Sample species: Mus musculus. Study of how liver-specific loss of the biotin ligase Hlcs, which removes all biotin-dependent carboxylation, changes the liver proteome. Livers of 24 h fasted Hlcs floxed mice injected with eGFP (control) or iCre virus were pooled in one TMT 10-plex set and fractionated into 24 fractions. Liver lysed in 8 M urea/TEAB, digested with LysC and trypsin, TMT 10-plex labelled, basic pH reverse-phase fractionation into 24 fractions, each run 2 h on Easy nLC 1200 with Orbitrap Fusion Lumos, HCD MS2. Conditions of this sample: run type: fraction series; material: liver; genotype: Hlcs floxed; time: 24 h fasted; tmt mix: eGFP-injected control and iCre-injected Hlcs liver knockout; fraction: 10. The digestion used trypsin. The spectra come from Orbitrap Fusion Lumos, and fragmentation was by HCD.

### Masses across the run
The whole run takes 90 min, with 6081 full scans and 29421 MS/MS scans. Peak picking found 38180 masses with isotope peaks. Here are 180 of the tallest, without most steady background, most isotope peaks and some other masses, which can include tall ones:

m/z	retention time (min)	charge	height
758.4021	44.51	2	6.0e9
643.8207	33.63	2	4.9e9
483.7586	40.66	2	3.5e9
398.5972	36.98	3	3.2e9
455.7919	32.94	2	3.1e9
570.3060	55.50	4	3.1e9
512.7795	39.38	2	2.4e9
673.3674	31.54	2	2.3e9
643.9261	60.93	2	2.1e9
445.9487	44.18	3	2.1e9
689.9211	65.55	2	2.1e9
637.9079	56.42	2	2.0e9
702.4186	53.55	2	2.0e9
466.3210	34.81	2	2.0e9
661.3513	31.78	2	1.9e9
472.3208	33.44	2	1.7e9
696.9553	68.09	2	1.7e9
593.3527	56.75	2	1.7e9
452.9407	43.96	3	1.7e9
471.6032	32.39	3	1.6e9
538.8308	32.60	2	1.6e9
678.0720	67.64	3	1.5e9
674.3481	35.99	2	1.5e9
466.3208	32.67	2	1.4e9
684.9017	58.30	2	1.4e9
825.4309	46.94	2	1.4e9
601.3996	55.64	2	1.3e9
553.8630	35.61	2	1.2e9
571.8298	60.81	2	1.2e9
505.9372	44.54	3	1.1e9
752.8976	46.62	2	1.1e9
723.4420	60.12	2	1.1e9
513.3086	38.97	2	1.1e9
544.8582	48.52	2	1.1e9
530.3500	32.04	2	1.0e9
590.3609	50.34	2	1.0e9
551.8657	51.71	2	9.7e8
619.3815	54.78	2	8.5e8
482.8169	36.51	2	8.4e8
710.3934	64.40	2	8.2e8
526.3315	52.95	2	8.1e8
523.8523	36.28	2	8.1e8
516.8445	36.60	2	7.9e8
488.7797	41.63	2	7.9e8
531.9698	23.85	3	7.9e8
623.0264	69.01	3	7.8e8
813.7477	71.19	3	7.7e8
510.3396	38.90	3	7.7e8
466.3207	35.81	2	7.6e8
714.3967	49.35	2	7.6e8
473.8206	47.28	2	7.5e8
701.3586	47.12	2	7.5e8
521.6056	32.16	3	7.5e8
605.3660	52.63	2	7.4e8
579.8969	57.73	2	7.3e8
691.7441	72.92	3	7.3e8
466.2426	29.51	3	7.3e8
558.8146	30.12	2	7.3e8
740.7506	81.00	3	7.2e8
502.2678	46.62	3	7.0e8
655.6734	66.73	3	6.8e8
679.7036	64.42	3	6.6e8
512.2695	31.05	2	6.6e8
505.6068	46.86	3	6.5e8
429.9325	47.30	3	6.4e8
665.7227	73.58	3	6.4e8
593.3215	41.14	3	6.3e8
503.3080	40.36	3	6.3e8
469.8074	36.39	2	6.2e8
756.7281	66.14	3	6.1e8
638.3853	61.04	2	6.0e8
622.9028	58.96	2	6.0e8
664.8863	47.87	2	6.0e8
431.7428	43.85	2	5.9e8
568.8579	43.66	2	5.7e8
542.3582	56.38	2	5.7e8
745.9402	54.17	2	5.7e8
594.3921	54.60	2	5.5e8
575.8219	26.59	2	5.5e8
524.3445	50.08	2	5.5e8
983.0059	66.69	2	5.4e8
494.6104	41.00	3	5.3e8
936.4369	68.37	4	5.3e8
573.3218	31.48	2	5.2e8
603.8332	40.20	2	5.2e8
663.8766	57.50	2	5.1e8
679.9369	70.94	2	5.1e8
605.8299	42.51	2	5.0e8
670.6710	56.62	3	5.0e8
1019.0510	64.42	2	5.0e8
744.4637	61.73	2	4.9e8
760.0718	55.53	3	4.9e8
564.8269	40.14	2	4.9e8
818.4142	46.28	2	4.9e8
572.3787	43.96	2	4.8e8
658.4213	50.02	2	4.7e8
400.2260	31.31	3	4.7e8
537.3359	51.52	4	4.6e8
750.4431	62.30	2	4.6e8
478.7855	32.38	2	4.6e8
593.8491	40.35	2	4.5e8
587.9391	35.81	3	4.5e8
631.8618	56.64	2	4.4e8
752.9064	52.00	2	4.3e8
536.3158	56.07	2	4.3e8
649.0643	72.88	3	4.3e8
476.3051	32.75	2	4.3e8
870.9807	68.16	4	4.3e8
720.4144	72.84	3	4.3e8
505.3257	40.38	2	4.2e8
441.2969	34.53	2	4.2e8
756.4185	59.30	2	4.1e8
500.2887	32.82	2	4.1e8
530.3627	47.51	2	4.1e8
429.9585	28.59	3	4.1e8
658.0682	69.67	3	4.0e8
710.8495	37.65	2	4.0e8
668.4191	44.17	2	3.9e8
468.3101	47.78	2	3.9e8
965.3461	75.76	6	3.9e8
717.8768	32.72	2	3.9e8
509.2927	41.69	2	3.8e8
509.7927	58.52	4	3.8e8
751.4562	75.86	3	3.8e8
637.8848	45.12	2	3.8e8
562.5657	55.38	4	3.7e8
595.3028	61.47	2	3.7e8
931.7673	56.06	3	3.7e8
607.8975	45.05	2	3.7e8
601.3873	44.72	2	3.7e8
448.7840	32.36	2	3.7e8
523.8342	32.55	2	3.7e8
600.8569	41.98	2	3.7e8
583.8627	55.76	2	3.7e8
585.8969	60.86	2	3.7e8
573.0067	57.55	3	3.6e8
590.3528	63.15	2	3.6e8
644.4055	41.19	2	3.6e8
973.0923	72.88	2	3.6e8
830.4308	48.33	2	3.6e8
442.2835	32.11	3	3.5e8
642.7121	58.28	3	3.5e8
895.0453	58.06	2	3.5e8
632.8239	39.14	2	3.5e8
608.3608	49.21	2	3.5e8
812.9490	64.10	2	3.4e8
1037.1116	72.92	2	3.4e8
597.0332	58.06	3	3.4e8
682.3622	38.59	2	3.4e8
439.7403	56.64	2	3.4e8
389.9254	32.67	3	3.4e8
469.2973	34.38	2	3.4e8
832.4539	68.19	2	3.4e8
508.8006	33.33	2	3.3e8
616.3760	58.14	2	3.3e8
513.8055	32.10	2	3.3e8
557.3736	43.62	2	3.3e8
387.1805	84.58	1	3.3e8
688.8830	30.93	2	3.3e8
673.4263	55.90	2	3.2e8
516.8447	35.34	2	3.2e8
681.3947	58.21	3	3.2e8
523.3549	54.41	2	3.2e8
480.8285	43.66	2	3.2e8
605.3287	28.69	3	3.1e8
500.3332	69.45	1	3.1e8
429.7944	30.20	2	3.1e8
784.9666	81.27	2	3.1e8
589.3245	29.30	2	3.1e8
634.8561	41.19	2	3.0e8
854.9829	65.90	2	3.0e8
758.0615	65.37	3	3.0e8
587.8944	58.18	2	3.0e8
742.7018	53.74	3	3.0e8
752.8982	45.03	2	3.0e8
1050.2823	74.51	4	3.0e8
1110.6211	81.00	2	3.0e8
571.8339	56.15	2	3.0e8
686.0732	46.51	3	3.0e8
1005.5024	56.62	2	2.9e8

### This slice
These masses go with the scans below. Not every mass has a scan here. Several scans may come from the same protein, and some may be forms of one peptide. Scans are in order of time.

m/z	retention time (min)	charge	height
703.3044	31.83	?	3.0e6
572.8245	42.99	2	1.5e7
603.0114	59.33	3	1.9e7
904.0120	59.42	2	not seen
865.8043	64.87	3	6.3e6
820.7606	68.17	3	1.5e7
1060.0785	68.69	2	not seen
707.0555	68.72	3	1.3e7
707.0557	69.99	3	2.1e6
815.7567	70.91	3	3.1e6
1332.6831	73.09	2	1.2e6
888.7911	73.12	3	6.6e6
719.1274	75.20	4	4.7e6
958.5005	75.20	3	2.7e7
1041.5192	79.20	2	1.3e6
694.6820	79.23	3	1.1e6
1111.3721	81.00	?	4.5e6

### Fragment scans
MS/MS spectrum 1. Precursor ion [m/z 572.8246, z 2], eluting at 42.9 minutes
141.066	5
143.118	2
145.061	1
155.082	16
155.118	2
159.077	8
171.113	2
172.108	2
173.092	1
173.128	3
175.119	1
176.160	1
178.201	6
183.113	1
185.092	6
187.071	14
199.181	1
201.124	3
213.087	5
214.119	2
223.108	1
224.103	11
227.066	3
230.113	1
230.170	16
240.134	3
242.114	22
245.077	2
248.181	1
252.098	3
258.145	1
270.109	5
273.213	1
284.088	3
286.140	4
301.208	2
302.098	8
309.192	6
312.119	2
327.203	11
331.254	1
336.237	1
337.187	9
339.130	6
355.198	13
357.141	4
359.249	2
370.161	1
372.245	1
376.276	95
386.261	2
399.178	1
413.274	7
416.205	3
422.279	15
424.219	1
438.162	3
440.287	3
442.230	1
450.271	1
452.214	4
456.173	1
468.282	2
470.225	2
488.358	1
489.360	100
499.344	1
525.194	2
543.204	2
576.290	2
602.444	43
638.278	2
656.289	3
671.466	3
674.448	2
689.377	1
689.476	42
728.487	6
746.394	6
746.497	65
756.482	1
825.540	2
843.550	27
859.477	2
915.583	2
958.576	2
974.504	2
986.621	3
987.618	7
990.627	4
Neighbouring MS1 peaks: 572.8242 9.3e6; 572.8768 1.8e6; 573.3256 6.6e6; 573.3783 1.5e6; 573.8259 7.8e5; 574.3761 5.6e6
Match: GEDPGSLIK(+229.16)
Confidence in the match: 99%
Not ruled out: nothing close
Ions assigned: 376.276 = y1, 489.360 = y2, 602.444 = y3, 689.476 = y4, 746.497 = y5, 843.550 = y6, 422.279 = y6 2+, 958.576 = y7, 187.071 = b2, 302.098 = b3, 456.173 = b5, 543.204 = b6, 656.289 = b7, 359.249 = y1-NH3, 671.466 = y4-H2O, 336.237 = y4-H2O 2+, 728.487 = y5-H2O, 825.540 = y6-H2O, 413.274 = y6-H2O 2+, 284.088 = b3-H2O, 438.162 = b5-H2O, 525.194 = b6-H2O, 638.278 = b7-H2O, 159.077 = a2, 145.061 = int. GS, 155.082 = int. PG, 173.128 = int. SL-CO, 183.113 = int. SL-H2O, 185.092 = int. DP-CO, 201.124 = int. SL, 213.087 = int. DP, 224.103 = int. PGS-H2O, 227.066 = int. ED-H2O, 240.134 = int. GSL-H2O, 242.114 = int. PGS, 245.077 = int. ED, 258.145 = int. GSL, 270.109 = int. DPG, 355.198 = int. PGSL, 357.141 = int. DPGS, 468.282 = int. PGSLI, 230.170 = intact tag

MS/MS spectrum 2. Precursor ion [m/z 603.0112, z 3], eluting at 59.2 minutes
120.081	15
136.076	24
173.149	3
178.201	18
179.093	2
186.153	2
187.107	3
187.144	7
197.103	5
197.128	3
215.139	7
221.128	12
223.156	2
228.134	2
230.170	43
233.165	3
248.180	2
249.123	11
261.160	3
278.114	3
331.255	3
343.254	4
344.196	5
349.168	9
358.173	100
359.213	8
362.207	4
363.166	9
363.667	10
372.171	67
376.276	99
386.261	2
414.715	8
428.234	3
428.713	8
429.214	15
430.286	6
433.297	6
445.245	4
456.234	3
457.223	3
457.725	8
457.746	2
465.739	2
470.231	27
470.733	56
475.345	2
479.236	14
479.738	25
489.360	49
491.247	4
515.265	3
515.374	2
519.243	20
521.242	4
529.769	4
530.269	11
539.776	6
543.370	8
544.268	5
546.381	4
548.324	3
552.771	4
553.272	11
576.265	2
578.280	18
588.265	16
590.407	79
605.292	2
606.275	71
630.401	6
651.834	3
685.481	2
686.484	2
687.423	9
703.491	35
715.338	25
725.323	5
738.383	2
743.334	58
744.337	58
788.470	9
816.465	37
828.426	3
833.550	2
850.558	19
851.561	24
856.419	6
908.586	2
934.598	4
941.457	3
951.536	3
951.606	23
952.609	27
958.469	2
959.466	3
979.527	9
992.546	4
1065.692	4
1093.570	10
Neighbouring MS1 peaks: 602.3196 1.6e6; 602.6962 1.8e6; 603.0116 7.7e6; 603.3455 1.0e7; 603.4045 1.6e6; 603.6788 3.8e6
Match: (+229.16)-EC(+57.02)SHITFLTIK(+229.16)
Confidence in the match: 99%
Not ruled out: nothing close
Ions assigned: 376.276 = y1, 489.360 = y2, 590.407 = y3, 703.491 = y4, 850.558 = y5, 951.606 = y6, 359.213 = b1, 519.243 = b2, 606.275 = b3, 743.334 = b4, 372.171 = b4 2+, 856.419 = b5, 428.713 = b5 2+, 479.236 = b6 2+, 552.771 = b7 2+, 685.481 = y4-H2O, 588.265 = b3-H2O, 725.323 = b4-H2O, 363.166 = b4-H2O 2+, 470.231 = b6-H2O 2+, 491.247 = a2, 578.280 = a3, 715.338 = a4, 828.426 = a5, 187.144 = int. IT-CO, 197.128 = int. IT-H2O, 215.139 = int. IT, 221.128 = int. TF-CO, 233.165 = int. FL-CO, 249.123 = int. TF, 261.160 = int. FL, 344.196 = int. ITF-H2O, 362.207 = int. ITF, 120.081 = imm(F), 230.170 = intact tag, 952.609 = y6 M+1

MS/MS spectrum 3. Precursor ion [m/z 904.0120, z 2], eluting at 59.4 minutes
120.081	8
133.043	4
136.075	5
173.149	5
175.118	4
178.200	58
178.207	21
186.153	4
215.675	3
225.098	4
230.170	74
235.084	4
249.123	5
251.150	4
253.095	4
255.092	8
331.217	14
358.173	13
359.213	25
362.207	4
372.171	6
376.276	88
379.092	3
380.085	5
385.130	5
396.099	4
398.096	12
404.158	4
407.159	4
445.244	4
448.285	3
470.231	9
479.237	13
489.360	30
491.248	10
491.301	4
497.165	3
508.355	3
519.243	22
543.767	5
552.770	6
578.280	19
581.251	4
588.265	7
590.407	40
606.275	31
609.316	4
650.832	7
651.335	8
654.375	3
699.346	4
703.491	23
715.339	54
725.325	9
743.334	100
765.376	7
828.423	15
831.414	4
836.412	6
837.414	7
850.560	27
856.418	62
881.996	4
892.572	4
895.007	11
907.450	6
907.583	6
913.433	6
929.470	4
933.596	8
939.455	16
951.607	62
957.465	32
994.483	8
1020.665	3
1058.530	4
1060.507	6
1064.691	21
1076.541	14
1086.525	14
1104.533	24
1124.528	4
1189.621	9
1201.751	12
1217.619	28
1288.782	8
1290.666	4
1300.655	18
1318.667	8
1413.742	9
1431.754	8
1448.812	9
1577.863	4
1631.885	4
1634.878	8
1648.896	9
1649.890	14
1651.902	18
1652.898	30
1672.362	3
Same neutral mass as scan 2, at another charge and at about the same time. The peaks in common include scan 2's b6 2+, b7 2+, y1, y2, y3, y4, y5 and y6.
Match: (+229.16)-EC(+57.02)SHITFLTIK(+229.16)
Confidence in the match: 99%
Not ruled out: nothing close
Ions assigned: 376.276 = y1, 489.360 = y2, 590.407 = y3, 703.491 = y4, 850.560 = y5, 951.607 = y6, 1064.691 = y7, 1201.751 = y8, 1288.782 = y9, 1448.812 = y10, 359.213 = b1, 519.243 = b2, 606.275 = b3, 743.334 = b4, 856.418 = b5, 957.465 = b6, 479.237 = b6 2+, 1104.533 = b7, 552.770 = b7 2+, 1217.619 = b8, 609.316 = b8 2+, 1318.667 = b9, 1431.754 = b10, 933.596 = y6-H2O, 588.265 = b3-H2O, 725.325 = b4-H2O, 939.455 = b6-H2O, 470.231 = b6-H2O 2+, 1086.525 = b7-H2O, 543.767 = b7-H2O 2+, 1300.655 = b9-H2O, 650.832 = b9-H2O 2+, 1413.742 = b10-H2O, 331.217 = a1, 491.248 = a2, 578.280 = a3, 715.339 = a4, 828.423 = a5, 929.470 = a6, 1076.541 = a7, 1189.621 = a8, 1290.666 = a9, 895.007 = prec-H2O 2+, 225.098 = int. SH, 249.123 = int. TF, 251.150 = int. HI, 362.207 = int. ITF, 385.130 = int. C(+57.02)SH, 120.081 = imm(F), 133.043 = imm(C(cam)), 230.170 = intact tag, 651.335 = b9-H2O 2+ M+1

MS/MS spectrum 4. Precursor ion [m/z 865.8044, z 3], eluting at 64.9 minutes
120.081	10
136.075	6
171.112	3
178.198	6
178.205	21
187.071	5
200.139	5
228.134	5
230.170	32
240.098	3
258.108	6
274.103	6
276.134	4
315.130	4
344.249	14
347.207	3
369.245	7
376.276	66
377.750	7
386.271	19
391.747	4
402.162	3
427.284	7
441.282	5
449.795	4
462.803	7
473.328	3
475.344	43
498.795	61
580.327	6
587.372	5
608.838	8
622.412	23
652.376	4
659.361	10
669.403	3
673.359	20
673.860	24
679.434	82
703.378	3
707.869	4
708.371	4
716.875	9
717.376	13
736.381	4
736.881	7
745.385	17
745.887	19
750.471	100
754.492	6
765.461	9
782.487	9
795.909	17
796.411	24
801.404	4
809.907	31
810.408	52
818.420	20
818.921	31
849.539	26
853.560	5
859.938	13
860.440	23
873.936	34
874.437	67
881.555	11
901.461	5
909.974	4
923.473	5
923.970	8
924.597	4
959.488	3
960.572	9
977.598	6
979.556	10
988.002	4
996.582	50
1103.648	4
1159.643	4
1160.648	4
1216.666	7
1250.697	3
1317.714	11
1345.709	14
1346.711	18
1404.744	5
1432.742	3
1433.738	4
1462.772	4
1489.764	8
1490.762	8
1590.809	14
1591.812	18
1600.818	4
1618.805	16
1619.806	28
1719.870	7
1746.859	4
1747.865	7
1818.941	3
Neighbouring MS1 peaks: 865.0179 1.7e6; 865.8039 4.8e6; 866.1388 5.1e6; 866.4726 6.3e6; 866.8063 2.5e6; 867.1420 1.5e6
Match: (+229.16)-RPWLVDYGESGEQVAGFVK(+229.16)
Confidence in the match: 99%
Not ruled out: nothing close
Ions assigned: 376.276 = y1, 475.344 = y2, 622.412 = y3, 679.434 = y4, 750.471 = y5, 849.539 = y6, 977.598 = y7, 1250.697 = y10, 386.271 = b1, 669.403 = b3, 782.487 = b4, 391.747 = b4 2+, 881.555 = b5, 441.282 = b5 2+, 996.582 = b6, 498.795 = b6 2+, 1159.643 = b7, 580.327 = b7 2+, 1216.666 = b8, 608.838 = b8 2+, 1345.709 = b9, 673.359 = b9 2+, 1432.742 = b10, 716.875 = b10 2+, 1489.764 = b11, 745.385 = b11 2+, 1618.805 = b12, 809.907 = b12 2+, 1746.859 = b13, 873.936 = b13 2+, 923.473 = b14 2+, 960.572 = y7-NH3, 652.376 = b3-NH3, 765.461 = b4-NH3, 979.556 = b6-NH3, 707.869 = b10-H2O 2+, 736.381 = b11-H2O 2+, 754.492 = a4, 853.560 = a5, 1317.714 = a9, 1404.744 = a10, 1590.809 = a12, 171.112 = int. VA, 187.071 = int. GE, 200.139 = int. QV-CO, 228.134 = int. QV, 240.098 = int. EQ-H2O, 258.108 = int. EQ, 274.103 = int. GES, 276.134 = int. AGF, 315.130 = int. GEQ, 402.162 = int. SGEQ, 120.081 = imm(F), 136.075 = imm(Y), 230.170 = intact tag, 673.860 = b9 2+ M+1, 708.371 = b10-H2O 2+ M+1, 717.376 = b10 2+ M+1, 736.881 = b11-H2O 2+ M+1, 745.887 = b11 2+ M+1, 810.408 = b12 2+ M+1, 874.437 = b13 2+ M+1, 923.970 = b14 2+ M+1, 1160.648 = b7 M+1, 1346.711 = b9 M+1, 1433.738 = b10 M+1, 1490.762 = b11 M+1, 1591.812 = a12 M+1, 1619.806 = b12 M+1, 1747.865 = b13 M+1

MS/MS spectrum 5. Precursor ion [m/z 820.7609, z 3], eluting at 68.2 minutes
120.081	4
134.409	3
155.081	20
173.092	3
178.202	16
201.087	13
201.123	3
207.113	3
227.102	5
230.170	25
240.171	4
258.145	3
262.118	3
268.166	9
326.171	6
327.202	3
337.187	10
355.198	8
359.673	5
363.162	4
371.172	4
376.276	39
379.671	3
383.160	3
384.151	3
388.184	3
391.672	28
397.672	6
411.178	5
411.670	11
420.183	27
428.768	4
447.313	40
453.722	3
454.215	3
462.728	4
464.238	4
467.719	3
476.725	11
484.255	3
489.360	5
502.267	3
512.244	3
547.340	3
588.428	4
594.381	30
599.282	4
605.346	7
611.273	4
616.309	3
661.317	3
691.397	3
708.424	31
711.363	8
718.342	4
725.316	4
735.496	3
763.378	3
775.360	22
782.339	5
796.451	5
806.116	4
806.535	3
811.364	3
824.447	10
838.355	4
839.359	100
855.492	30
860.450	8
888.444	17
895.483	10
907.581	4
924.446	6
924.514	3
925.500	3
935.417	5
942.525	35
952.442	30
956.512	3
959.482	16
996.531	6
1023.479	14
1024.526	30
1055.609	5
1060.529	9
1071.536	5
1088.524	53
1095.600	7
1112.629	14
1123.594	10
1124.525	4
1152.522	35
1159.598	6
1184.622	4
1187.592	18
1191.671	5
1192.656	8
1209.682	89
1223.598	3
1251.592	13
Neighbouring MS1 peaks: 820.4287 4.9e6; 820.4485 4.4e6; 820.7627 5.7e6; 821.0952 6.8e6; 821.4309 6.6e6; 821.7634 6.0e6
Match: (+229.16)-SM(+15.99)M(+15.99)NGGLAEVPGLSFNFAK(+229.16)
Confidence in the match: 99%
Not ruled out: nothing close
Ions assigned: 376.276 = y1, 447.313 = y2, 594.381 = y3, 708.424 = y4, 855.492 = y5, 942.525 = y6, 1055.609 = y7, 1112.629 = y8, 1209.682 = y9, 605.346 = y9 2+, 925.500 = y16 2+, 464.238 = b2, 611.273 = b3, 725.316 = b4, 782.339 = b5, 839.359 = b6, 952.442 = b7, 1023.479 = b8, 1152.522 = b9, 1251.592 = b10, 691.397 = y4-NH3, 924.514 = y6-H2O, 1095.600 = y8-NH3, 1191.671 = y9-H2O, 1192.656 = y9-NH3, 661.317 = b4-CH4SO, 718.342 = b5-CH4SO, 775.360 = b6-CH4SO, 888.444 = b7-CH4SO, 935.417 = b7-NH3, 959.482 = b8-CH4SO, 1088.524 = b9-CH4SO, 1187.592 = b10-CH4SO, 811.364 = a6, 924.446 = a7, 1124.525 = a9, 1223.598 = a10, 155.081 = int. PG, 173.092 = int. AE-CO, 201.087 = int. AE, 201.123 = int. LS, 258.145 = int. GLS, 262.118 = int. FN, 268.166 = int. PGL, 326.171 = int. EVP, 355.198 = int. PGLS, 502.267 = int. PGLSF, 616.309 = int. PGLSFN, 120.081 = imm(F), 230.170 = intact tag

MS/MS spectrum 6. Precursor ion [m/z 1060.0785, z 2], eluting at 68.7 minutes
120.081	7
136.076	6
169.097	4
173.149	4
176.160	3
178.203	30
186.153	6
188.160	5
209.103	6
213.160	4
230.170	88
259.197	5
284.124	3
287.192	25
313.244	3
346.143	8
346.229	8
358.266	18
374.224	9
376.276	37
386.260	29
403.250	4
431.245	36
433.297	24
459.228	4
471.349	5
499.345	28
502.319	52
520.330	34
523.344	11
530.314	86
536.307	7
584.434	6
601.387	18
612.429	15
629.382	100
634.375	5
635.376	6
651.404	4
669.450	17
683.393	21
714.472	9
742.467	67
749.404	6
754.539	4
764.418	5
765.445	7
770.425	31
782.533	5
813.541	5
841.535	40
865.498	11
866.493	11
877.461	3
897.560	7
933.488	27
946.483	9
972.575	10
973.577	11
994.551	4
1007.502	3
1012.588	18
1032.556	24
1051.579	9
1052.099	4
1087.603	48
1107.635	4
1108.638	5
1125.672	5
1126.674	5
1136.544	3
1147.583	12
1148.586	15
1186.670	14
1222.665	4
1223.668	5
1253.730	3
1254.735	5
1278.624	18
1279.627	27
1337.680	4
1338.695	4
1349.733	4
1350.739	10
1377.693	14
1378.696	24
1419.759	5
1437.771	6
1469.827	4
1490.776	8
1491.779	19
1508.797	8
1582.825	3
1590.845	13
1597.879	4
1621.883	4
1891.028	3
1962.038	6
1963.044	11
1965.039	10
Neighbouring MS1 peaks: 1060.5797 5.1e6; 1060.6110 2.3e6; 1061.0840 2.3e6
Match: (+229.16)-GSGVVIVMDVYSYSGK(+229.16)
Confidence in the match: 99%
Not ruled out: nothing close
Ions assigned: 376.276 = y1, 433.297 = y2, 520.330 = y3, 683.393 = y4, 770.425 = y5, 933.488 = y6, 1032.556 = y7, 1147.583 = y8, 1278.624 = y9, 1377.693 = y10, 1490.776 = y11, 287.192 = b1, 374.224 = b2, 431.245 = b3, 530.314 = b4, 629.382 = b5, 742.467 = b6, 841.535 = b7, 972.575 = b8, 1087.603 = b9, 1186.670 = b10, 1349.733 = b11, 358.266 = y1-H2O, 502.319 = y3-H2O, 259.197 = a1, 346.229 = a2, 403.250 = a3, 601.387 = a5, 714.472 = a6, 813.541 = a7, 213.160 = int. VI, 346.143 = int. VMD, 459.228 = int. IVMD, 136.076 = imm(Y), 230.170 = intact tag, 973.577 = b8 M+1, 1148.586 = y8 M+1, 1279.627 = y9 M+1
Further peaks fit a co-eluting peptide: (+229.16)-GVLLGIDDLQTNQFK(+229.16) (2+, m/z 1060.11): 386.260 = b2, 499.345 = b3, 523.344 = y2, 612.429 = b4, 651.404 = y3, 669.450 = b5, 765.445 = y4, 782.533 = b6, 866.493 = y5, 897.560 = b7, 994.551 = y6, 1012.588 = b8, 1107.635 = y7, 1125.672 = b9, 1222.665 = y8, 1253.730 = b10

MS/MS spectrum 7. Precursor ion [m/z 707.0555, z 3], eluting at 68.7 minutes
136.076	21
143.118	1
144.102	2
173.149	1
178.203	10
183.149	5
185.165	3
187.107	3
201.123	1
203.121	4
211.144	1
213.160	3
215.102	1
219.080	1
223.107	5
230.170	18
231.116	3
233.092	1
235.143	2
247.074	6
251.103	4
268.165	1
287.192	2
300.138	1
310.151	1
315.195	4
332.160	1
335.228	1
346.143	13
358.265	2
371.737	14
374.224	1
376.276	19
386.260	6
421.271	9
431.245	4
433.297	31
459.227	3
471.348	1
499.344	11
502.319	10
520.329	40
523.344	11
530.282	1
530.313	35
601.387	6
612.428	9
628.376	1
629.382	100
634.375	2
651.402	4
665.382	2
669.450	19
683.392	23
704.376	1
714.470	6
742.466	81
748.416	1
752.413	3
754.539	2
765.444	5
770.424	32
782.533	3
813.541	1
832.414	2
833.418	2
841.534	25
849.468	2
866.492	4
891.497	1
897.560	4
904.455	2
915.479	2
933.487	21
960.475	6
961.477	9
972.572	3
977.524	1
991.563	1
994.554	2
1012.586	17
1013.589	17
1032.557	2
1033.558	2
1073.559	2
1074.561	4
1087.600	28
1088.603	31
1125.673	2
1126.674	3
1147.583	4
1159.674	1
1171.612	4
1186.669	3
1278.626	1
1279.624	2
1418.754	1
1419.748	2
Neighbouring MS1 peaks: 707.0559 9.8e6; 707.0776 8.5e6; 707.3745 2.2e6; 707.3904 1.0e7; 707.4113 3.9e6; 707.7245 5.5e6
Same neutral mass as scan 6, in a different charge state and at about the same time. Shared peaks include that scan's y2, y3, y4, y5, y6, y7, y8 and y9.
Match: (+229.16)-GSGVVIVMDVYSYSGK(+229.16)
Confidence in the match: 99%
Not ruled out: nothing close
Ions assigned: 376.276 = y1, 433.297 = y2, 520.329 = y3, 683.392 = y4, 770.424 = y5, 933.487 = y6, 1032.557 = y7, 1147.583 = y8, 1278.626 = y9, 287.192 = b1, 374.224 = b2, 431.245 = b3, 530.313 = b4, 629.382 = b5, 742.466 = b6, 841.534 = b7, 972.572 = b8, 1087.600 = b9, 1186.669 = b10, 358.265 = y1-H2O, 502.319 = y3-H2O, 665.382 = y4-H2O, 752.413 = y5-H2O, 915.479 = y6-H2O, 1418.754 = b12-H2O, 601.387 = a5, 714.470 = a6, 813.541 = a7, 185.165 = int. VI-CO, 187.107 = int. DV-CO, 203.121 = int. VM-CO, 213.160 = int. VI, 215.102 = int. DV, 219.080 = int. MD-CO, 223.107 = int. YS-CO, 231.116 = int. VM, 233.092 = int. YS-H2O, 247.074 = int. MD, 251.103 = int. YS, 346.143 = int. VMD, 459.227 = int. IVMD, 136.076 = imm(Y), 230.170 = intact tag, 1033.558 = y7 M+1, 1088.603 = b9 M+1, 1419.748 = b12-H2O M+1
Further peaks fit a co-eluting peptide: (+229.16)-GVLLGIDDLQTNQFK(+229.16) (3+, m/z 707.08): 386.260 = b2, 499.344 = b3, 523.344 = y2, 612.428 = b4, 651.402 = y3, 669.450 = b5, 765.444 = y4, 782.533 = b6, 866.492 = y5, 897.560 = b7, 994.554 = y6, 1012.586 = b8, 1125.673 = b9

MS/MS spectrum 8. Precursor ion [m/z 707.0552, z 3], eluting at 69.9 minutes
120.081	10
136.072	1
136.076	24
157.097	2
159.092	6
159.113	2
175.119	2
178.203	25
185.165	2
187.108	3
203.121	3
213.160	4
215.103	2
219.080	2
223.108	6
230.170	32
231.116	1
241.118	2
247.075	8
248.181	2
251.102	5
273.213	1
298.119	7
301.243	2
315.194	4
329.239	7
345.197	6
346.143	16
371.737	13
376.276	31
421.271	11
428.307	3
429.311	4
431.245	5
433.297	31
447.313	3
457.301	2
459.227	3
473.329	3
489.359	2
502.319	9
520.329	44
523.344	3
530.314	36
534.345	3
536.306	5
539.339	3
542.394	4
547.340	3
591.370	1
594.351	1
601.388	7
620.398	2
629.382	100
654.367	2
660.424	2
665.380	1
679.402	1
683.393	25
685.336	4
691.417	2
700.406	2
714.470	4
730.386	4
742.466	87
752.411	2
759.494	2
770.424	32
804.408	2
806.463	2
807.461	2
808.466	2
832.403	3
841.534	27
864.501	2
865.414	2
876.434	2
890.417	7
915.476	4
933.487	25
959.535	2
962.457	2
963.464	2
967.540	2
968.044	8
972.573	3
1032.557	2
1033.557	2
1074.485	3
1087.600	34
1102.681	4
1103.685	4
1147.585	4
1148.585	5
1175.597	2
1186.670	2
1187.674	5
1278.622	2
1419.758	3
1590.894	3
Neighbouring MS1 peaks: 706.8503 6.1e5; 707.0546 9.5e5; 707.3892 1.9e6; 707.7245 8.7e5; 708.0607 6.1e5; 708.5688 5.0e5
Same precursor as scan 7. Recurring here: scan 7's y2, y3, y4, y5, y6, y7, y8 and y9.
Match: (+229.16)-GSGVVIVMDVYSYSGK(+229.16)
Confidence in the match: 99%
Not ruled out: nothing close
Ions assigned: 376.276 = y1, 433.297 = y2, 520.329 = y3, 683.393 = y4, 770.424 = y5, 933.487 = y6, 1032.557 = y7, 1147.585 = y8, 1278.622 = y9, 431.245 = b3, 530.314 = b4, 629.382 = b5, 742.466 = b6, 841.534 = b7, 972.573 = b8, 1087.600 = b9, 1186.670 = b10, 502.319 = y3-H2O, 665.380 = y4-H2O, 752.411 = y5-H2O, 915.476 = y6-H2O, 601.388 = a5, 714.470 = a6, 157.097 = int. GV, 185.165 = int. VI-CO, 187.108 = int. DV-CO, 203.121 = int. VM-CO, 213.160 = int. VI, 215.103 = int. DV, 219.080 = int. MD-CO, 223.108 = int. YS-CO, 231.116 = int. VM, 247.075 = int. MD, 251.102 = int. YS, 346.143 = int. VMD, 459.227 = int. IVMD, 136.076 = imm(Y), 230.170 = intact tag, 1033.557 = y7 M+1, 1148.585 = y8 M+1

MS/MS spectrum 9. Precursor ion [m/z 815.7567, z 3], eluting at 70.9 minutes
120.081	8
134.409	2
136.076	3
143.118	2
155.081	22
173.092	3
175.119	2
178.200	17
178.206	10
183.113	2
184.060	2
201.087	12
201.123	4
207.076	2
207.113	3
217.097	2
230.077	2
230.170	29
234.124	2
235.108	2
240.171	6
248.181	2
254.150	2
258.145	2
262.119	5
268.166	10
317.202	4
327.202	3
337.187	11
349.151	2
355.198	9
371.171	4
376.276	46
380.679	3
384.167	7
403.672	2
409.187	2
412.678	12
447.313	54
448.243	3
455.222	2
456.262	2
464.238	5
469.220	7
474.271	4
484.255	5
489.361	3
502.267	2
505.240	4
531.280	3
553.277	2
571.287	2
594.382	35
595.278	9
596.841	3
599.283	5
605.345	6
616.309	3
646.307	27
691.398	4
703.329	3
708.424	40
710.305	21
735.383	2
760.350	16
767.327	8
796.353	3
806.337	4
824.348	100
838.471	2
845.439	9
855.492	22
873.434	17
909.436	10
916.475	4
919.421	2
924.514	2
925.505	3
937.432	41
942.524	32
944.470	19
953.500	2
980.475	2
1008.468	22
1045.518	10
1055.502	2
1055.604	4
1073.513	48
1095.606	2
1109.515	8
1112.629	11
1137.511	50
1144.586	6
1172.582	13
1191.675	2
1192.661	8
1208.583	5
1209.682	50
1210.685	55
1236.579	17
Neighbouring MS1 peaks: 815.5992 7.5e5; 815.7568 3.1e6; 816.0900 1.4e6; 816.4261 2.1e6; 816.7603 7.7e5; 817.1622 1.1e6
Relative to scan 5, the neutral mass is about 15.01 Da lighter. Recurring here: that scan's y3, y4, y5, y6, y7, y8, y9 and y9 2+. Shifted by that mass: scan 5's b4 to 710.305, b5 to 767.327, b6 to 824.348, b7 to 937.432, b8 to 1008.468.
Match: (+229.16)-SM(+15.99)MN(+0.98)GGLAEVPGLSFNFAK(+229.16)
Confidence in the match: 60%
Not ruled out: (+229.16)-SMM(+15.99)N(+0.98)GGLAEVPGLSFNFAK(+229.16), 40%
Localization is not certain.
Ions assigned (best match): 376.276 = y1, 447.313 = y2, 594.382 = y3, 708.424 = y4, 855.492 = y5, 942.524 = y6, 1055.604 = y7, 1112.629 = y8, 1209.682 = y9, 605.345 = y9 2+, 317.202 = b1, 464.238 = b2, 595.278 = b3, 710.305 = b4, 767.327 = b5, 824.348 = b6, 937.432 = b7, 1008.468 = b8, 1137.511 = b9, 1236.579 = b10, 691.398 = y4-NH3, 838.471 = y5-NH3, 924.514 = y6-H2O, 925.505 = y6-NH3, 1095.606 = y8-NH3, 1191.675 = y9-H2O, 1192.661 = y9-NH3, 531.280 = b3-CH4SO, 646.307 = b4-CH4SO, 703.329 = b5-CH4SO, 760.350 = b6-CH4SO, 806.337 = b6-H2O, 873.434 = b7-CH4SO, 919.421 = b7-H2O, 944.470 = b8-CH4SO, 1073.513 = b9-CH4SO, 1172.582 = b10-CH4SO, 796.353 = a6, 909.436 = a7, 980.475 = a8, 1109.515 = a9, 1208.583 = a10, 155.081 = int. PG, 173.092 = int. AE-CO, 183.113 = int. LS-H2O, 201.087 = int. AE, 201.123 = int. LS, 207.113 = int. SF-CO, 217.097 = int. SF-H2O, 230.077 = int. N(+0.98)GG, 234.124 = int. FN-CO, 235.108 = int. SF, 254.150 = int. VPG, 258.145 = int. GLS, 262.119 = int. FN, 268.166 = int. PGL, 349.151 = int. SFN, 355.198 = int. PGLS, 409.187 = int. FNF, 502.267 = int. PGLSF, 616.309 = int. PGLSFN, 120.081 = imm(F), 230.170 = intact tag, 1210.685 = y9 M+1

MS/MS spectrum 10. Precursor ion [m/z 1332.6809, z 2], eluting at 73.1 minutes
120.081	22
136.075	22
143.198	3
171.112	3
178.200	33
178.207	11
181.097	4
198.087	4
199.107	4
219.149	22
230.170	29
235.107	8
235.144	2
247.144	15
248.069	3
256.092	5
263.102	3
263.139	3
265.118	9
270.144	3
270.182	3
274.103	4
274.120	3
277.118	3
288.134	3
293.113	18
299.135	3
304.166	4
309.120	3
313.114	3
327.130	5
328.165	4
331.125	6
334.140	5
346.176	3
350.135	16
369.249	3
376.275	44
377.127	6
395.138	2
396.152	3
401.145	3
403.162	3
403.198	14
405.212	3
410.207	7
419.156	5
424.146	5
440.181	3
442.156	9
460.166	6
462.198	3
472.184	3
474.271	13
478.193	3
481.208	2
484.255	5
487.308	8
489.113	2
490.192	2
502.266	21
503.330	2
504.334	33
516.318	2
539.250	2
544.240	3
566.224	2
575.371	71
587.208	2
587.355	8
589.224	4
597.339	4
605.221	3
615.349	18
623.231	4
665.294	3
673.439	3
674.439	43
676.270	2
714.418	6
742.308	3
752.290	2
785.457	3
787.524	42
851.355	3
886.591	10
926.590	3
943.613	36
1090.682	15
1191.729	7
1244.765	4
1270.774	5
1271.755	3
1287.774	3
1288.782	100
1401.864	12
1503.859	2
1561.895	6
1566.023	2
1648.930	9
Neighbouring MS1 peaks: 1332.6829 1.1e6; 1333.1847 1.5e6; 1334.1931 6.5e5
Match: FVYEGSADFSC(+57.02)LPTFGVIVAQK(+229.16)
Confidence in the match: 99%
Not ruled out: nothing close
Ions assigned: 376.275 = y1, 504.334 = y2, 575.371 = y3, 674.439 = y4, 787.524 = y5, 886.591 = y6, 943.613 = y7, 1090.682 = y8, 1191.729 = y9, 1288.782 = y10, 1401.864 = y11, 1561.895 = y12, 1648.930 = y13, 247.144 = b2, 410.207 = b3, 539.250 = b4, 487.308 = y2-NH3, 926.590 = y7-NH3, 1270.774 = y10-H2O, 1271.755 = y10-NH3, 665.294 = b6-H2O, 851.355 = b8-H2O, 219.149 = a2, 171.112 = int. VA, 181.097 = int. PT-H2O, 199.107 = int. PT, 235.107 = int. FS, 235.144 = int. VY-CO, 248.069 = int. SC(+57.02), 256.092 = int. EGS-H2O, 263.102 = int. DF, 263.139 = int. VY, 265.118 = int. YE-CO, 270.182 = int. GVI, 274.103 = int. EGS, 274.120 = int. C(+57.02)L, 293.113 = int. YE, 304.166 = int. FGV, 328.165 = int. PTF-H2O, 331.125 = int. GSAD, 334.140 = int. ADF, 346.176 = int. PTF, 350.135 = int. YEG, 369.249 = int. GVIV, 377.127 = int. FSC(+57.02)-H2O, 395.138 = int. FSC(+57.02), 403.198 = int. PTFG, 405.212 = int. TFGV, 502.266 = int. PTFGV, 615.349 = int. PTFGVI, 120.081 = imm(F), 136.075 = imm(Y), 230.170 = intact tag

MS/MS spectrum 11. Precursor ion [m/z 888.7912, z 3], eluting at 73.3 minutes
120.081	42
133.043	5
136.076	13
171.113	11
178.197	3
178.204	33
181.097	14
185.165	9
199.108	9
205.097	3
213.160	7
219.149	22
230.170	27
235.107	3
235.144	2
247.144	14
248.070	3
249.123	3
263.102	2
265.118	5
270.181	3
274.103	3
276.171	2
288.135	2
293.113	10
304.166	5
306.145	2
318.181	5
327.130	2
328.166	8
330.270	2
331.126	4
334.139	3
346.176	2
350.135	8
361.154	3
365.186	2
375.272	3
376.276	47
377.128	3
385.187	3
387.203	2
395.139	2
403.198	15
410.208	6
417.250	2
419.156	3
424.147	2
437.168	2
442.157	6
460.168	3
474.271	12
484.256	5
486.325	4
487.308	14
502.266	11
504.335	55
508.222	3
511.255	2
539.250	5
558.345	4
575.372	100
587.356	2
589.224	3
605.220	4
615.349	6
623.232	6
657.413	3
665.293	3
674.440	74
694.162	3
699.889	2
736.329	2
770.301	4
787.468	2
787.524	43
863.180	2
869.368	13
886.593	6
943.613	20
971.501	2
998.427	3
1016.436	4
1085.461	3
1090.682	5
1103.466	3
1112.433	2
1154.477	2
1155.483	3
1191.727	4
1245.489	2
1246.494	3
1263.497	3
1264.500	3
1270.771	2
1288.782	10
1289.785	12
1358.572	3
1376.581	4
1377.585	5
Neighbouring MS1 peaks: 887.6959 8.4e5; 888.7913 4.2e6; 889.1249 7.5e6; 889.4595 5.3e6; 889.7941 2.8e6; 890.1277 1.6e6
The same neutral mass as scan 10, in a different charge state and at about the same time. The peaks in common include scan 10's y3, y4, y5, y6, y7, y8, y9 and y10.
Match: FVYEGSADFSC(+57.02)LPTFGVIVAQK(+229.16)
Confidence in the match: 99%
Not ruled out: nothing close
Ions assigned: 376.276 = y1, 504.335 = y2, 575.372 = y3, 674.440 = y4, 787.524 = y5, 886.593 = y6, 943.613 = y7, 1090.682 = y8, 1191.727 = y9, 1288.782 = y10, 247.144 = b2, 410.208 = b3, 539.250 = b4, 869.368 = b8, 1016.436 = b9, 1103.466 = b10, 1263.497 = b11, 1376.581 = b12, 486.325 = y2-H2O, 487.308 = y2-NH3, 558.345 = y3-NH3, 657.413 = y4-NH3, 1270.771 = y10-H2O, 665.293 = b6-H2O, 736.329 = b7-H2O, 998.427 = b9-H2O, 1085.461 = b10-H2O, 1245.489 = b11-H2O, 1358.572 = b12-H2O, 219.149 = a2, 511.255 = a4, 171.113 = int. VA, 181.097 = int. PT-H2O, 185.165 = int. VI-CO, 199.108 = int. PT, 205.097 = int. FG, 213.160 = int. VI, 235.107 = int. FS, 248.070 = int. SC(+57.02), 249.123 = int. TF, 263.102 = int. DF, 265.118 = int. YE-CO, 270.181 = int. GVI, 274.103 = int. EGS, 288.135 = int. TFG-H2O, 293.113 = int. YE, 304.166 = int. FGV, 306.145 = int. TFG, 328.166 = int. PTF-H2O, 331.126 = int. GSAD, 334.139 = int. ADF, 346.176 = int. PTF, 350.135 = int. YEG, 361.154 = int. SC(+57.02)L, 377.128 = int. FSC(+57.02)-H2O, 395.139 = int. FSC(+57.02), 403.198 = int. PTFG, 417.250 = int. FGVI, 437.168 = int. YEGS, 502.266 = int. PTFGV, 508.222 = int. FSC(+57.02)L, 615.349 = int. PTFGVI, 120.081 = imm(F), 133.043 = imm(C(cam)), 136.076 = imm(Y), 230.170 = intact tag, 1264.500 = b11 M+1, 1289.785 = y10 M+1, 1377.585 = b12 M+1

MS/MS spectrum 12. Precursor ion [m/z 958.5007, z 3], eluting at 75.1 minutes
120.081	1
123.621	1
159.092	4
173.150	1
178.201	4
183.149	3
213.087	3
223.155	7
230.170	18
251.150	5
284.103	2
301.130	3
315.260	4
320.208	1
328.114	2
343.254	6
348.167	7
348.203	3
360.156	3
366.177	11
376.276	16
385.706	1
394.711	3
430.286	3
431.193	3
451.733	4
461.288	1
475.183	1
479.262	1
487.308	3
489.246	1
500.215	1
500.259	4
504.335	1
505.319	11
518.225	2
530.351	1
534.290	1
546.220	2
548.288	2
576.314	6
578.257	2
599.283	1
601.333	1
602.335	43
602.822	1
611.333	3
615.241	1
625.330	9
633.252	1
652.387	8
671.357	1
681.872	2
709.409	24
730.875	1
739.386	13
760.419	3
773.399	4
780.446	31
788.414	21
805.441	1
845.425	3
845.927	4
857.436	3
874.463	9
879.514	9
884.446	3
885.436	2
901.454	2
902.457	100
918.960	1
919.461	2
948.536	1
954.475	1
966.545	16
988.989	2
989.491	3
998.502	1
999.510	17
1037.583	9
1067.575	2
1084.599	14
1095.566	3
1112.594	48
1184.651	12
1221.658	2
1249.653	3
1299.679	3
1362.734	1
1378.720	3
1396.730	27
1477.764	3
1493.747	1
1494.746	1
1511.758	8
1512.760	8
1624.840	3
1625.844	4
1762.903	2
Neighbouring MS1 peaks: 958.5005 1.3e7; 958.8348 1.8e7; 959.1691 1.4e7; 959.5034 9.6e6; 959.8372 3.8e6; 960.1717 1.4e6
Match: (+229.16)-LSGDWNPLHIDPDFASVAGFEK(+229.16)
Confidence in the match: 99%
Not ruled out: nothing close
Ions assigned: 376.276 = y1, 505.319 = y2, 652.387 = y3, 709.409 = y4, 780.446 = y5, 879.514 = y6, 966.545 = y7, 1037.583 = y8, 1184.651 = y9, 1299.679 = y10, 1396.730 = y11, 1511.758 = y12, 1624.840 = y13, 343.254 = b1, 430.286 = b2, 487.308 = b3, 602.335 = b4, 788.414 = b5, 902.457 = b6, 999.510 = b7, 1112.594 = b8, 1249.653 = b9, 625.330 = b9 2+, 1362.734 = b10, 681.872 = b10 2+, 1477.764 = b11, 739.386 = b11 2+, 845.425 = b13 2+, 918.960 = b14 2+, 954.475 = b15 2+, 948.536 = y7-H2O, 1378.720 = y11-H2O, 1493.747 = y12-H2O, 884.446 = b6-H2O, 885.436 = b6-NH3, 1095.566 = b8-NH3, 730.875 = b11-NH3 2+, 988.989 = b16-H2O 2+, 989.491 = b16-NH3 2+, 315.260 = a1, 760.419 = a5, 874.463 = a6, 1084.599 = a8, 1221.658 = a9, 213.087 = int. DP, 223.155 = int. LH-CO, 251.150 = int. LH, 301.130 = int. WN, 328.114 = int. DPD, 348.203 = int. PLH, 360.156 = int. PDF, 366.177 = int. HID, 431.193 = int. PDFA, 461.288 = int. PLHI, 475.183 = int. DPDF, 479.262 = int. LHID, 518.225 = int. PDFAS, 576.314 = int. PLHID, 120.081 = imm(F), 159.092 = imm(W), 230.170 = intact tag, 845.927 = b13 2+ M+1, 919.461 = b14 2+ M+1, 1494.746 = y12-H2O M+1, 1512.760 = y12 M+1, 1625.844 = y13 M+1

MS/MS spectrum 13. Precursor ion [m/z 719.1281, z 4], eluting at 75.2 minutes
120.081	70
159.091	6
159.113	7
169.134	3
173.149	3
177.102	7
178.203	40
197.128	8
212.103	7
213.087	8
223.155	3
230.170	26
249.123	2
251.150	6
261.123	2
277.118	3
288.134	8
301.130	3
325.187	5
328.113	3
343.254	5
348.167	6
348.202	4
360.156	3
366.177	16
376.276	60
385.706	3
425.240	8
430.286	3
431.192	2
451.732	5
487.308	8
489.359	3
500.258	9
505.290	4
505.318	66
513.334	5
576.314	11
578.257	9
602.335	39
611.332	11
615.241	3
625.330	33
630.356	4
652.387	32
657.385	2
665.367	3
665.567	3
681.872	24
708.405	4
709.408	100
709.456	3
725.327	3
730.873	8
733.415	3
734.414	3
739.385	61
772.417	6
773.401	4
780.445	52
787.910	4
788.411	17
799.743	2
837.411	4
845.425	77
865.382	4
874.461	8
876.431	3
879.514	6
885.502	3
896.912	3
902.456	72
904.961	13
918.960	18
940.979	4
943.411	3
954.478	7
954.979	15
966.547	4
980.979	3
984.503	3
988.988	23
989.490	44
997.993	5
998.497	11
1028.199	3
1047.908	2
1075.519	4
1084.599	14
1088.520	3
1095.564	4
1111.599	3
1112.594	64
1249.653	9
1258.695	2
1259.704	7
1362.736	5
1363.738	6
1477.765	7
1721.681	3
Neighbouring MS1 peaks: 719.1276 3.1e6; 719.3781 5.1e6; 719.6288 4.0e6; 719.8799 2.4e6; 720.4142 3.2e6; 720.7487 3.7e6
Same neutral mass as scan 12, in a different charge state and at about the same time. Shared peaks include that scan's b15 2+, y1, y2, y3, y4, y5, y6 and y7.
Match: (+229.16)-LSGDWNPLHIDPDFASVAGFEK(+229.16)
Confidence in the match: 99%
Not ruled out: nothing close
Ions assigned: 376.276 = y1, 505.318 = y2, 652.387 = y3, 709.408 = y4, 780.445 = y5, 879.514 = y6, 966.547 = y7, 343.254 = b1, 430.286 = b2, 487.308 = b3, 602.335 = b4, 788.411 = b5, 902.456 = b6, 1112.594 = b8, 1249.653 = b9, 625.330 = b9 2+, 1362.736 = b10, 681.872 = b10 2+, 1477.765 = b11, 739.385 = b11 2+, 787.910 = b12 2+, 845.425 = b13 2+, 918.960 = b14 2+, 954.478 = b15 2+, 997.993 = b16 2+, 1095.564 = b8-NH3, 730.873 = b11-NH3 2+, 988.988 = b16-H2O 2+, 874.461 = a6, 1084.599 = a8, 212.103 = int. NP, 213.087 = int. DP, 223.155 = int. LH-CO, 249.123 = int. FE-CO, 251.150 = int. LH, 277.118 = int. FE, 301.130 = int. WN, 325.187 = int. NPL, 328.113 = int. DPD, 348.202 = int. PLH, 360.156 = int. PDF, 366.177 = int. HID, 431.192 = int. PDFA, 576.314 = int. PLHID, 120.081 = imm(F), 159.091 = imm(W), 230.170 = intact tag, 989.490 = b16-H2O 2+ M+1, 998.497 = b16 2+ M+1, 1363.738 = b10 M+1

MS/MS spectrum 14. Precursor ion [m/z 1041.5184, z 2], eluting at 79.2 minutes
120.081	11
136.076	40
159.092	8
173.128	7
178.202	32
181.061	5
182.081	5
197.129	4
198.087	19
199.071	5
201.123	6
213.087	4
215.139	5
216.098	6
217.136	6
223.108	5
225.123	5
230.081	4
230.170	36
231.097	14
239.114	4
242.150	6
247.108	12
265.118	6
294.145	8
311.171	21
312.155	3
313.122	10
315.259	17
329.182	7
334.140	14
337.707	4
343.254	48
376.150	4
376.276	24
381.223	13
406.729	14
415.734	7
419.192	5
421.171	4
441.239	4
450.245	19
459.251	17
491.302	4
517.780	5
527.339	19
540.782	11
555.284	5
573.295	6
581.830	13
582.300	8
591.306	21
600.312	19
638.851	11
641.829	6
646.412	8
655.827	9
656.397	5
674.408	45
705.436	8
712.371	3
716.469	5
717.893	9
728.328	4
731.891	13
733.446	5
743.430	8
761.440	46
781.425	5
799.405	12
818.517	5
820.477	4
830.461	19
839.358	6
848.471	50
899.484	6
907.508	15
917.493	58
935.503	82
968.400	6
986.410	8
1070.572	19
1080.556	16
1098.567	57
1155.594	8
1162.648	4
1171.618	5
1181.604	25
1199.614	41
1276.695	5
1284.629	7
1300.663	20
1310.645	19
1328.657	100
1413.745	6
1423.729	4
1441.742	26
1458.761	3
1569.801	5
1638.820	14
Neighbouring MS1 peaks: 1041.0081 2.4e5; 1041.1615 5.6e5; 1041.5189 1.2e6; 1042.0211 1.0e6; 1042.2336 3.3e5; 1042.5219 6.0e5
Match: (+229.16)-LPSFSSSYTELQSIMY
Confidence in the match: 99%
Not ruled out: nothing close
Ions assigned: 182.081 = y1, 313.122 = y2, 343.254 = b1, 527.339 = b3, 674.408 = b4, 761.440 = b5, 848.471 = b6, 935.503 = b7, 1098.567 = b8, 1199.614 = b9, 1328.657 = b10, 1441.742 = b11, 1569.801 = b12, 656.397 = b4-H2O, 743.430 = b5-H2O, 830.461 = b6-H2O, 917.493 = b7-H2O, 1080.556 = b8-H2O, 1181.604 = b9-H2O, 1310.645 = b10-H2O, 1423.729 = b11-H2O, 1638.820 = b13-H2O, 315.259 = a1, 646.412 = a4, 733.446 = a5, 820.477 = a6, 907.508 = a7, 1070.572 = a8, 1171.618 = a9, 1300.663 = a10, 1413.745 = a11, 173.128 = int. SI-CO, 198.087 = int. QS-H2O, 201.123 = int. SI, 213.087 = int. TE-H2O, 216.098 = int. QS, 231.097 = int. TE, 242.150 = int. LQ, 247.108 = int. YT-H2O, 265.118 = int. YT, 311.171 = int. LQS-H2O, 329.182 = int. LQS, 419.192 = int. PSFS, 120.081 = imm(F), 136.076 = imm(Y), 230.170 = intact tag

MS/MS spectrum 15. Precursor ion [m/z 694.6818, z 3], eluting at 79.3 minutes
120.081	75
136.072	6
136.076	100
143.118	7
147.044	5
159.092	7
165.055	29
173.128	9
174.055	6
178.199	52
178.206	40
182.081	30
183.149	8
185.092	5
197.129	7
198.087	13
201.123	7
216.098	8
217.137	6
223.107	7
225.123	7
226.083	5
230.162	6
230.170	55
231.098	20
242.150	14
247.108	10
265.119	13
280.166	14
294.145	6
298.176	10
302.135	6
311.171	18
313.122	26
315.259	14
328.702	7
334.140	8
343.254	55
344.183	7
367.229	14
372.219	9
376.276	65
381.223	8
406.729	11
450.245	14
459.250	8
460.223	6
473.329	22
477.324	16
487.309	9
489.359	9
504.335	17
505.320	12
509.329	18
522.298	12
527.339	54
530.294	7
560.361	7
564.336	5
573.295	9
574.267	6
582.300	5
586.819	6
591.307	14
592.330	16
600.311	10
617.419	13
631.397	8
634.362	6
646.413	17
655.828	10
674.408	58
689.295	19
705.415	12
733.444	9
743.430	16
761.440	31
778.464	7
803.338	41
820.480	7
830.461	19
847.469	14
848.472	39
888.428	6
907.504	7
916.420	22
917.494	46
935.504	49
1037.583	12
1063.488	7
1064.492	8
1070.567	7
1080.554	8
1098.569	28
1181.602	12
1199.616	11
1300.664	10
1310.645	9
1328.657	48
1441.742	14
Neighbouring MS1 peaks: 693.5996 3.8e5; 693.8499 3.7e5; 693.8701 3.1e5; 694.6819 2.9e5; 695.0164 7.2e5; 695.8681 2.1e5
The same neutral mass as scan 14, at another charge and at about the same time. Shared peaks include scan 14's b6, b7, b8, b9, b10, b11, y1 and y2.
Match: (+229.16)-LPSFSSSYTELQSIMY
Confidence in the match: 99%
Not ruled out: nothing close
Ions assigned: 182.081 = y1, 313.122 = y2, 343.254 = b1, 527.339 = b3, 674.408 = b4, 761.440 = b5, 848.472 = b6, 935.504 = b7, 1098.569 = b8, 1199.616 = b9, 1328.657 = b10, 1441.742 = b11, 509.329 = b3-H2O, 743.430 = b5-H2O, 830.461 = b6-H2O, 917.494 = b7-H2O, 1080.554 = b8-H2O, 1181.602 = b9-H2O, 1310.645 = b10-H2O, 315.259 = a1, 646.413 = a4, 733.444 = a5, 820.480 = a6, 907.504 = a7, 1070.567 = a8, 1300.664 = a10, 173.128 = int. SI-CO, 185.092 = int. PS, 198.087 = int. QS-H2O, 201.123 = int. SI, 216.098 = int. QS, 231.098 = int. TE, 242.150 = int. LQ, 247.108 = int. YT-H2O, 265.119 = int. YT, 344.183 = int. TEL, 460.223 = int. QSIM, 120.081 = imm(F), 136.076 = imm(Y), 230.170 = intact tag

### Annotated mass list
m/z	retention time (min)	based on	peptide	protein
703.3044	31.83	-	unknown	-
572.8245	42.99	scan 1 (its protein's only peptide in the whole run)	GEDPGSLIK(+229.16)	Tmem205 (rests on one peptide)
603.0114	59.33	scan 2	(+229.16)-EC(+57.02)SHITFLTIK(+229.16)	Ctsa
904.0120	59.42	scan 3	(+229.16)-EC(+57.02)SHITFLTIK(+229.16)	Ctsa
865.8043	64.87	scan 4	(+229.16)-RPWLVDYGESGEQVAGFVK(+229.16)	Ctsa
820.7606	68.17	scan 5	(+229.16)-SM(+15.99)M(+15.99)NGGLAEVPGLSFNFAK(+229.16)	Hsd17b4
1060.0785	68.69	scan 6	(+229.16)-GSGVVIVMDVYSYSGK(+229.16)	Hsd17b4
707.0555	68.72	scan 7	(+229.16)-GSGVVIVMDVYSYSGK(+229.16)	Hsd17b4
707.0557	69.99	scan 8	(+229.16)-GSGVVIVMDVYSYSGK(+229.16)	Hsd17b4
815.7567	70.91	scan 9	(+229.16)-SM(+15.99)MN(+0.98)GGLAEVPGLSFNFAK(+229.16) (site uncertain)	Hsd17b4
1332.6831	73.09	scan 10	FVYEGSADFSC(+57.02)LPTFGVIVAQK(+229.16)	Hsd17b4
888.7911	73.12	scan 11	FVYEGSADFSC(+57.02)LPTFGVIVAQK(+229.16)	Hsd17b4
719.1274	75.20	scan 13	(+229.16)-LSGDWNPLHIDPDFASVAGFEK(+229.16)	Hsd17b4
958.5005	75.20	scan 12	(+229.16)-LSGDWNPLHIDPDFASVAGFEK(+229.16)	Hsd17b4
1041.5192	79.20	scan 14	(+229.16)-LPSFSSSYTELQSIMY	Hsd17b4
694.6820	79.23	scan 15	(+229.16)-LPSFSSSYTELQSIMY	Hsd17b4
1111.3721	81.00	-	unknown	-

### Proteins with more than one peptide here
- Scans 2, 3 and 4: 2 peptides of Lysosomal protective protein (Ctsa, P16675). These scans cover residues 418-447 of its 474 residues.
- Scans 5, 6, 7, 8, 9, 10, 11, 12, 13, 14 and 15: 5 peptides of Peroxisomal multifunctional enzyme type 2 (Hsd17b4, P51660). These scans cover residues 331-346, 362-402, 435-450 and 506-527 of its 735 residues.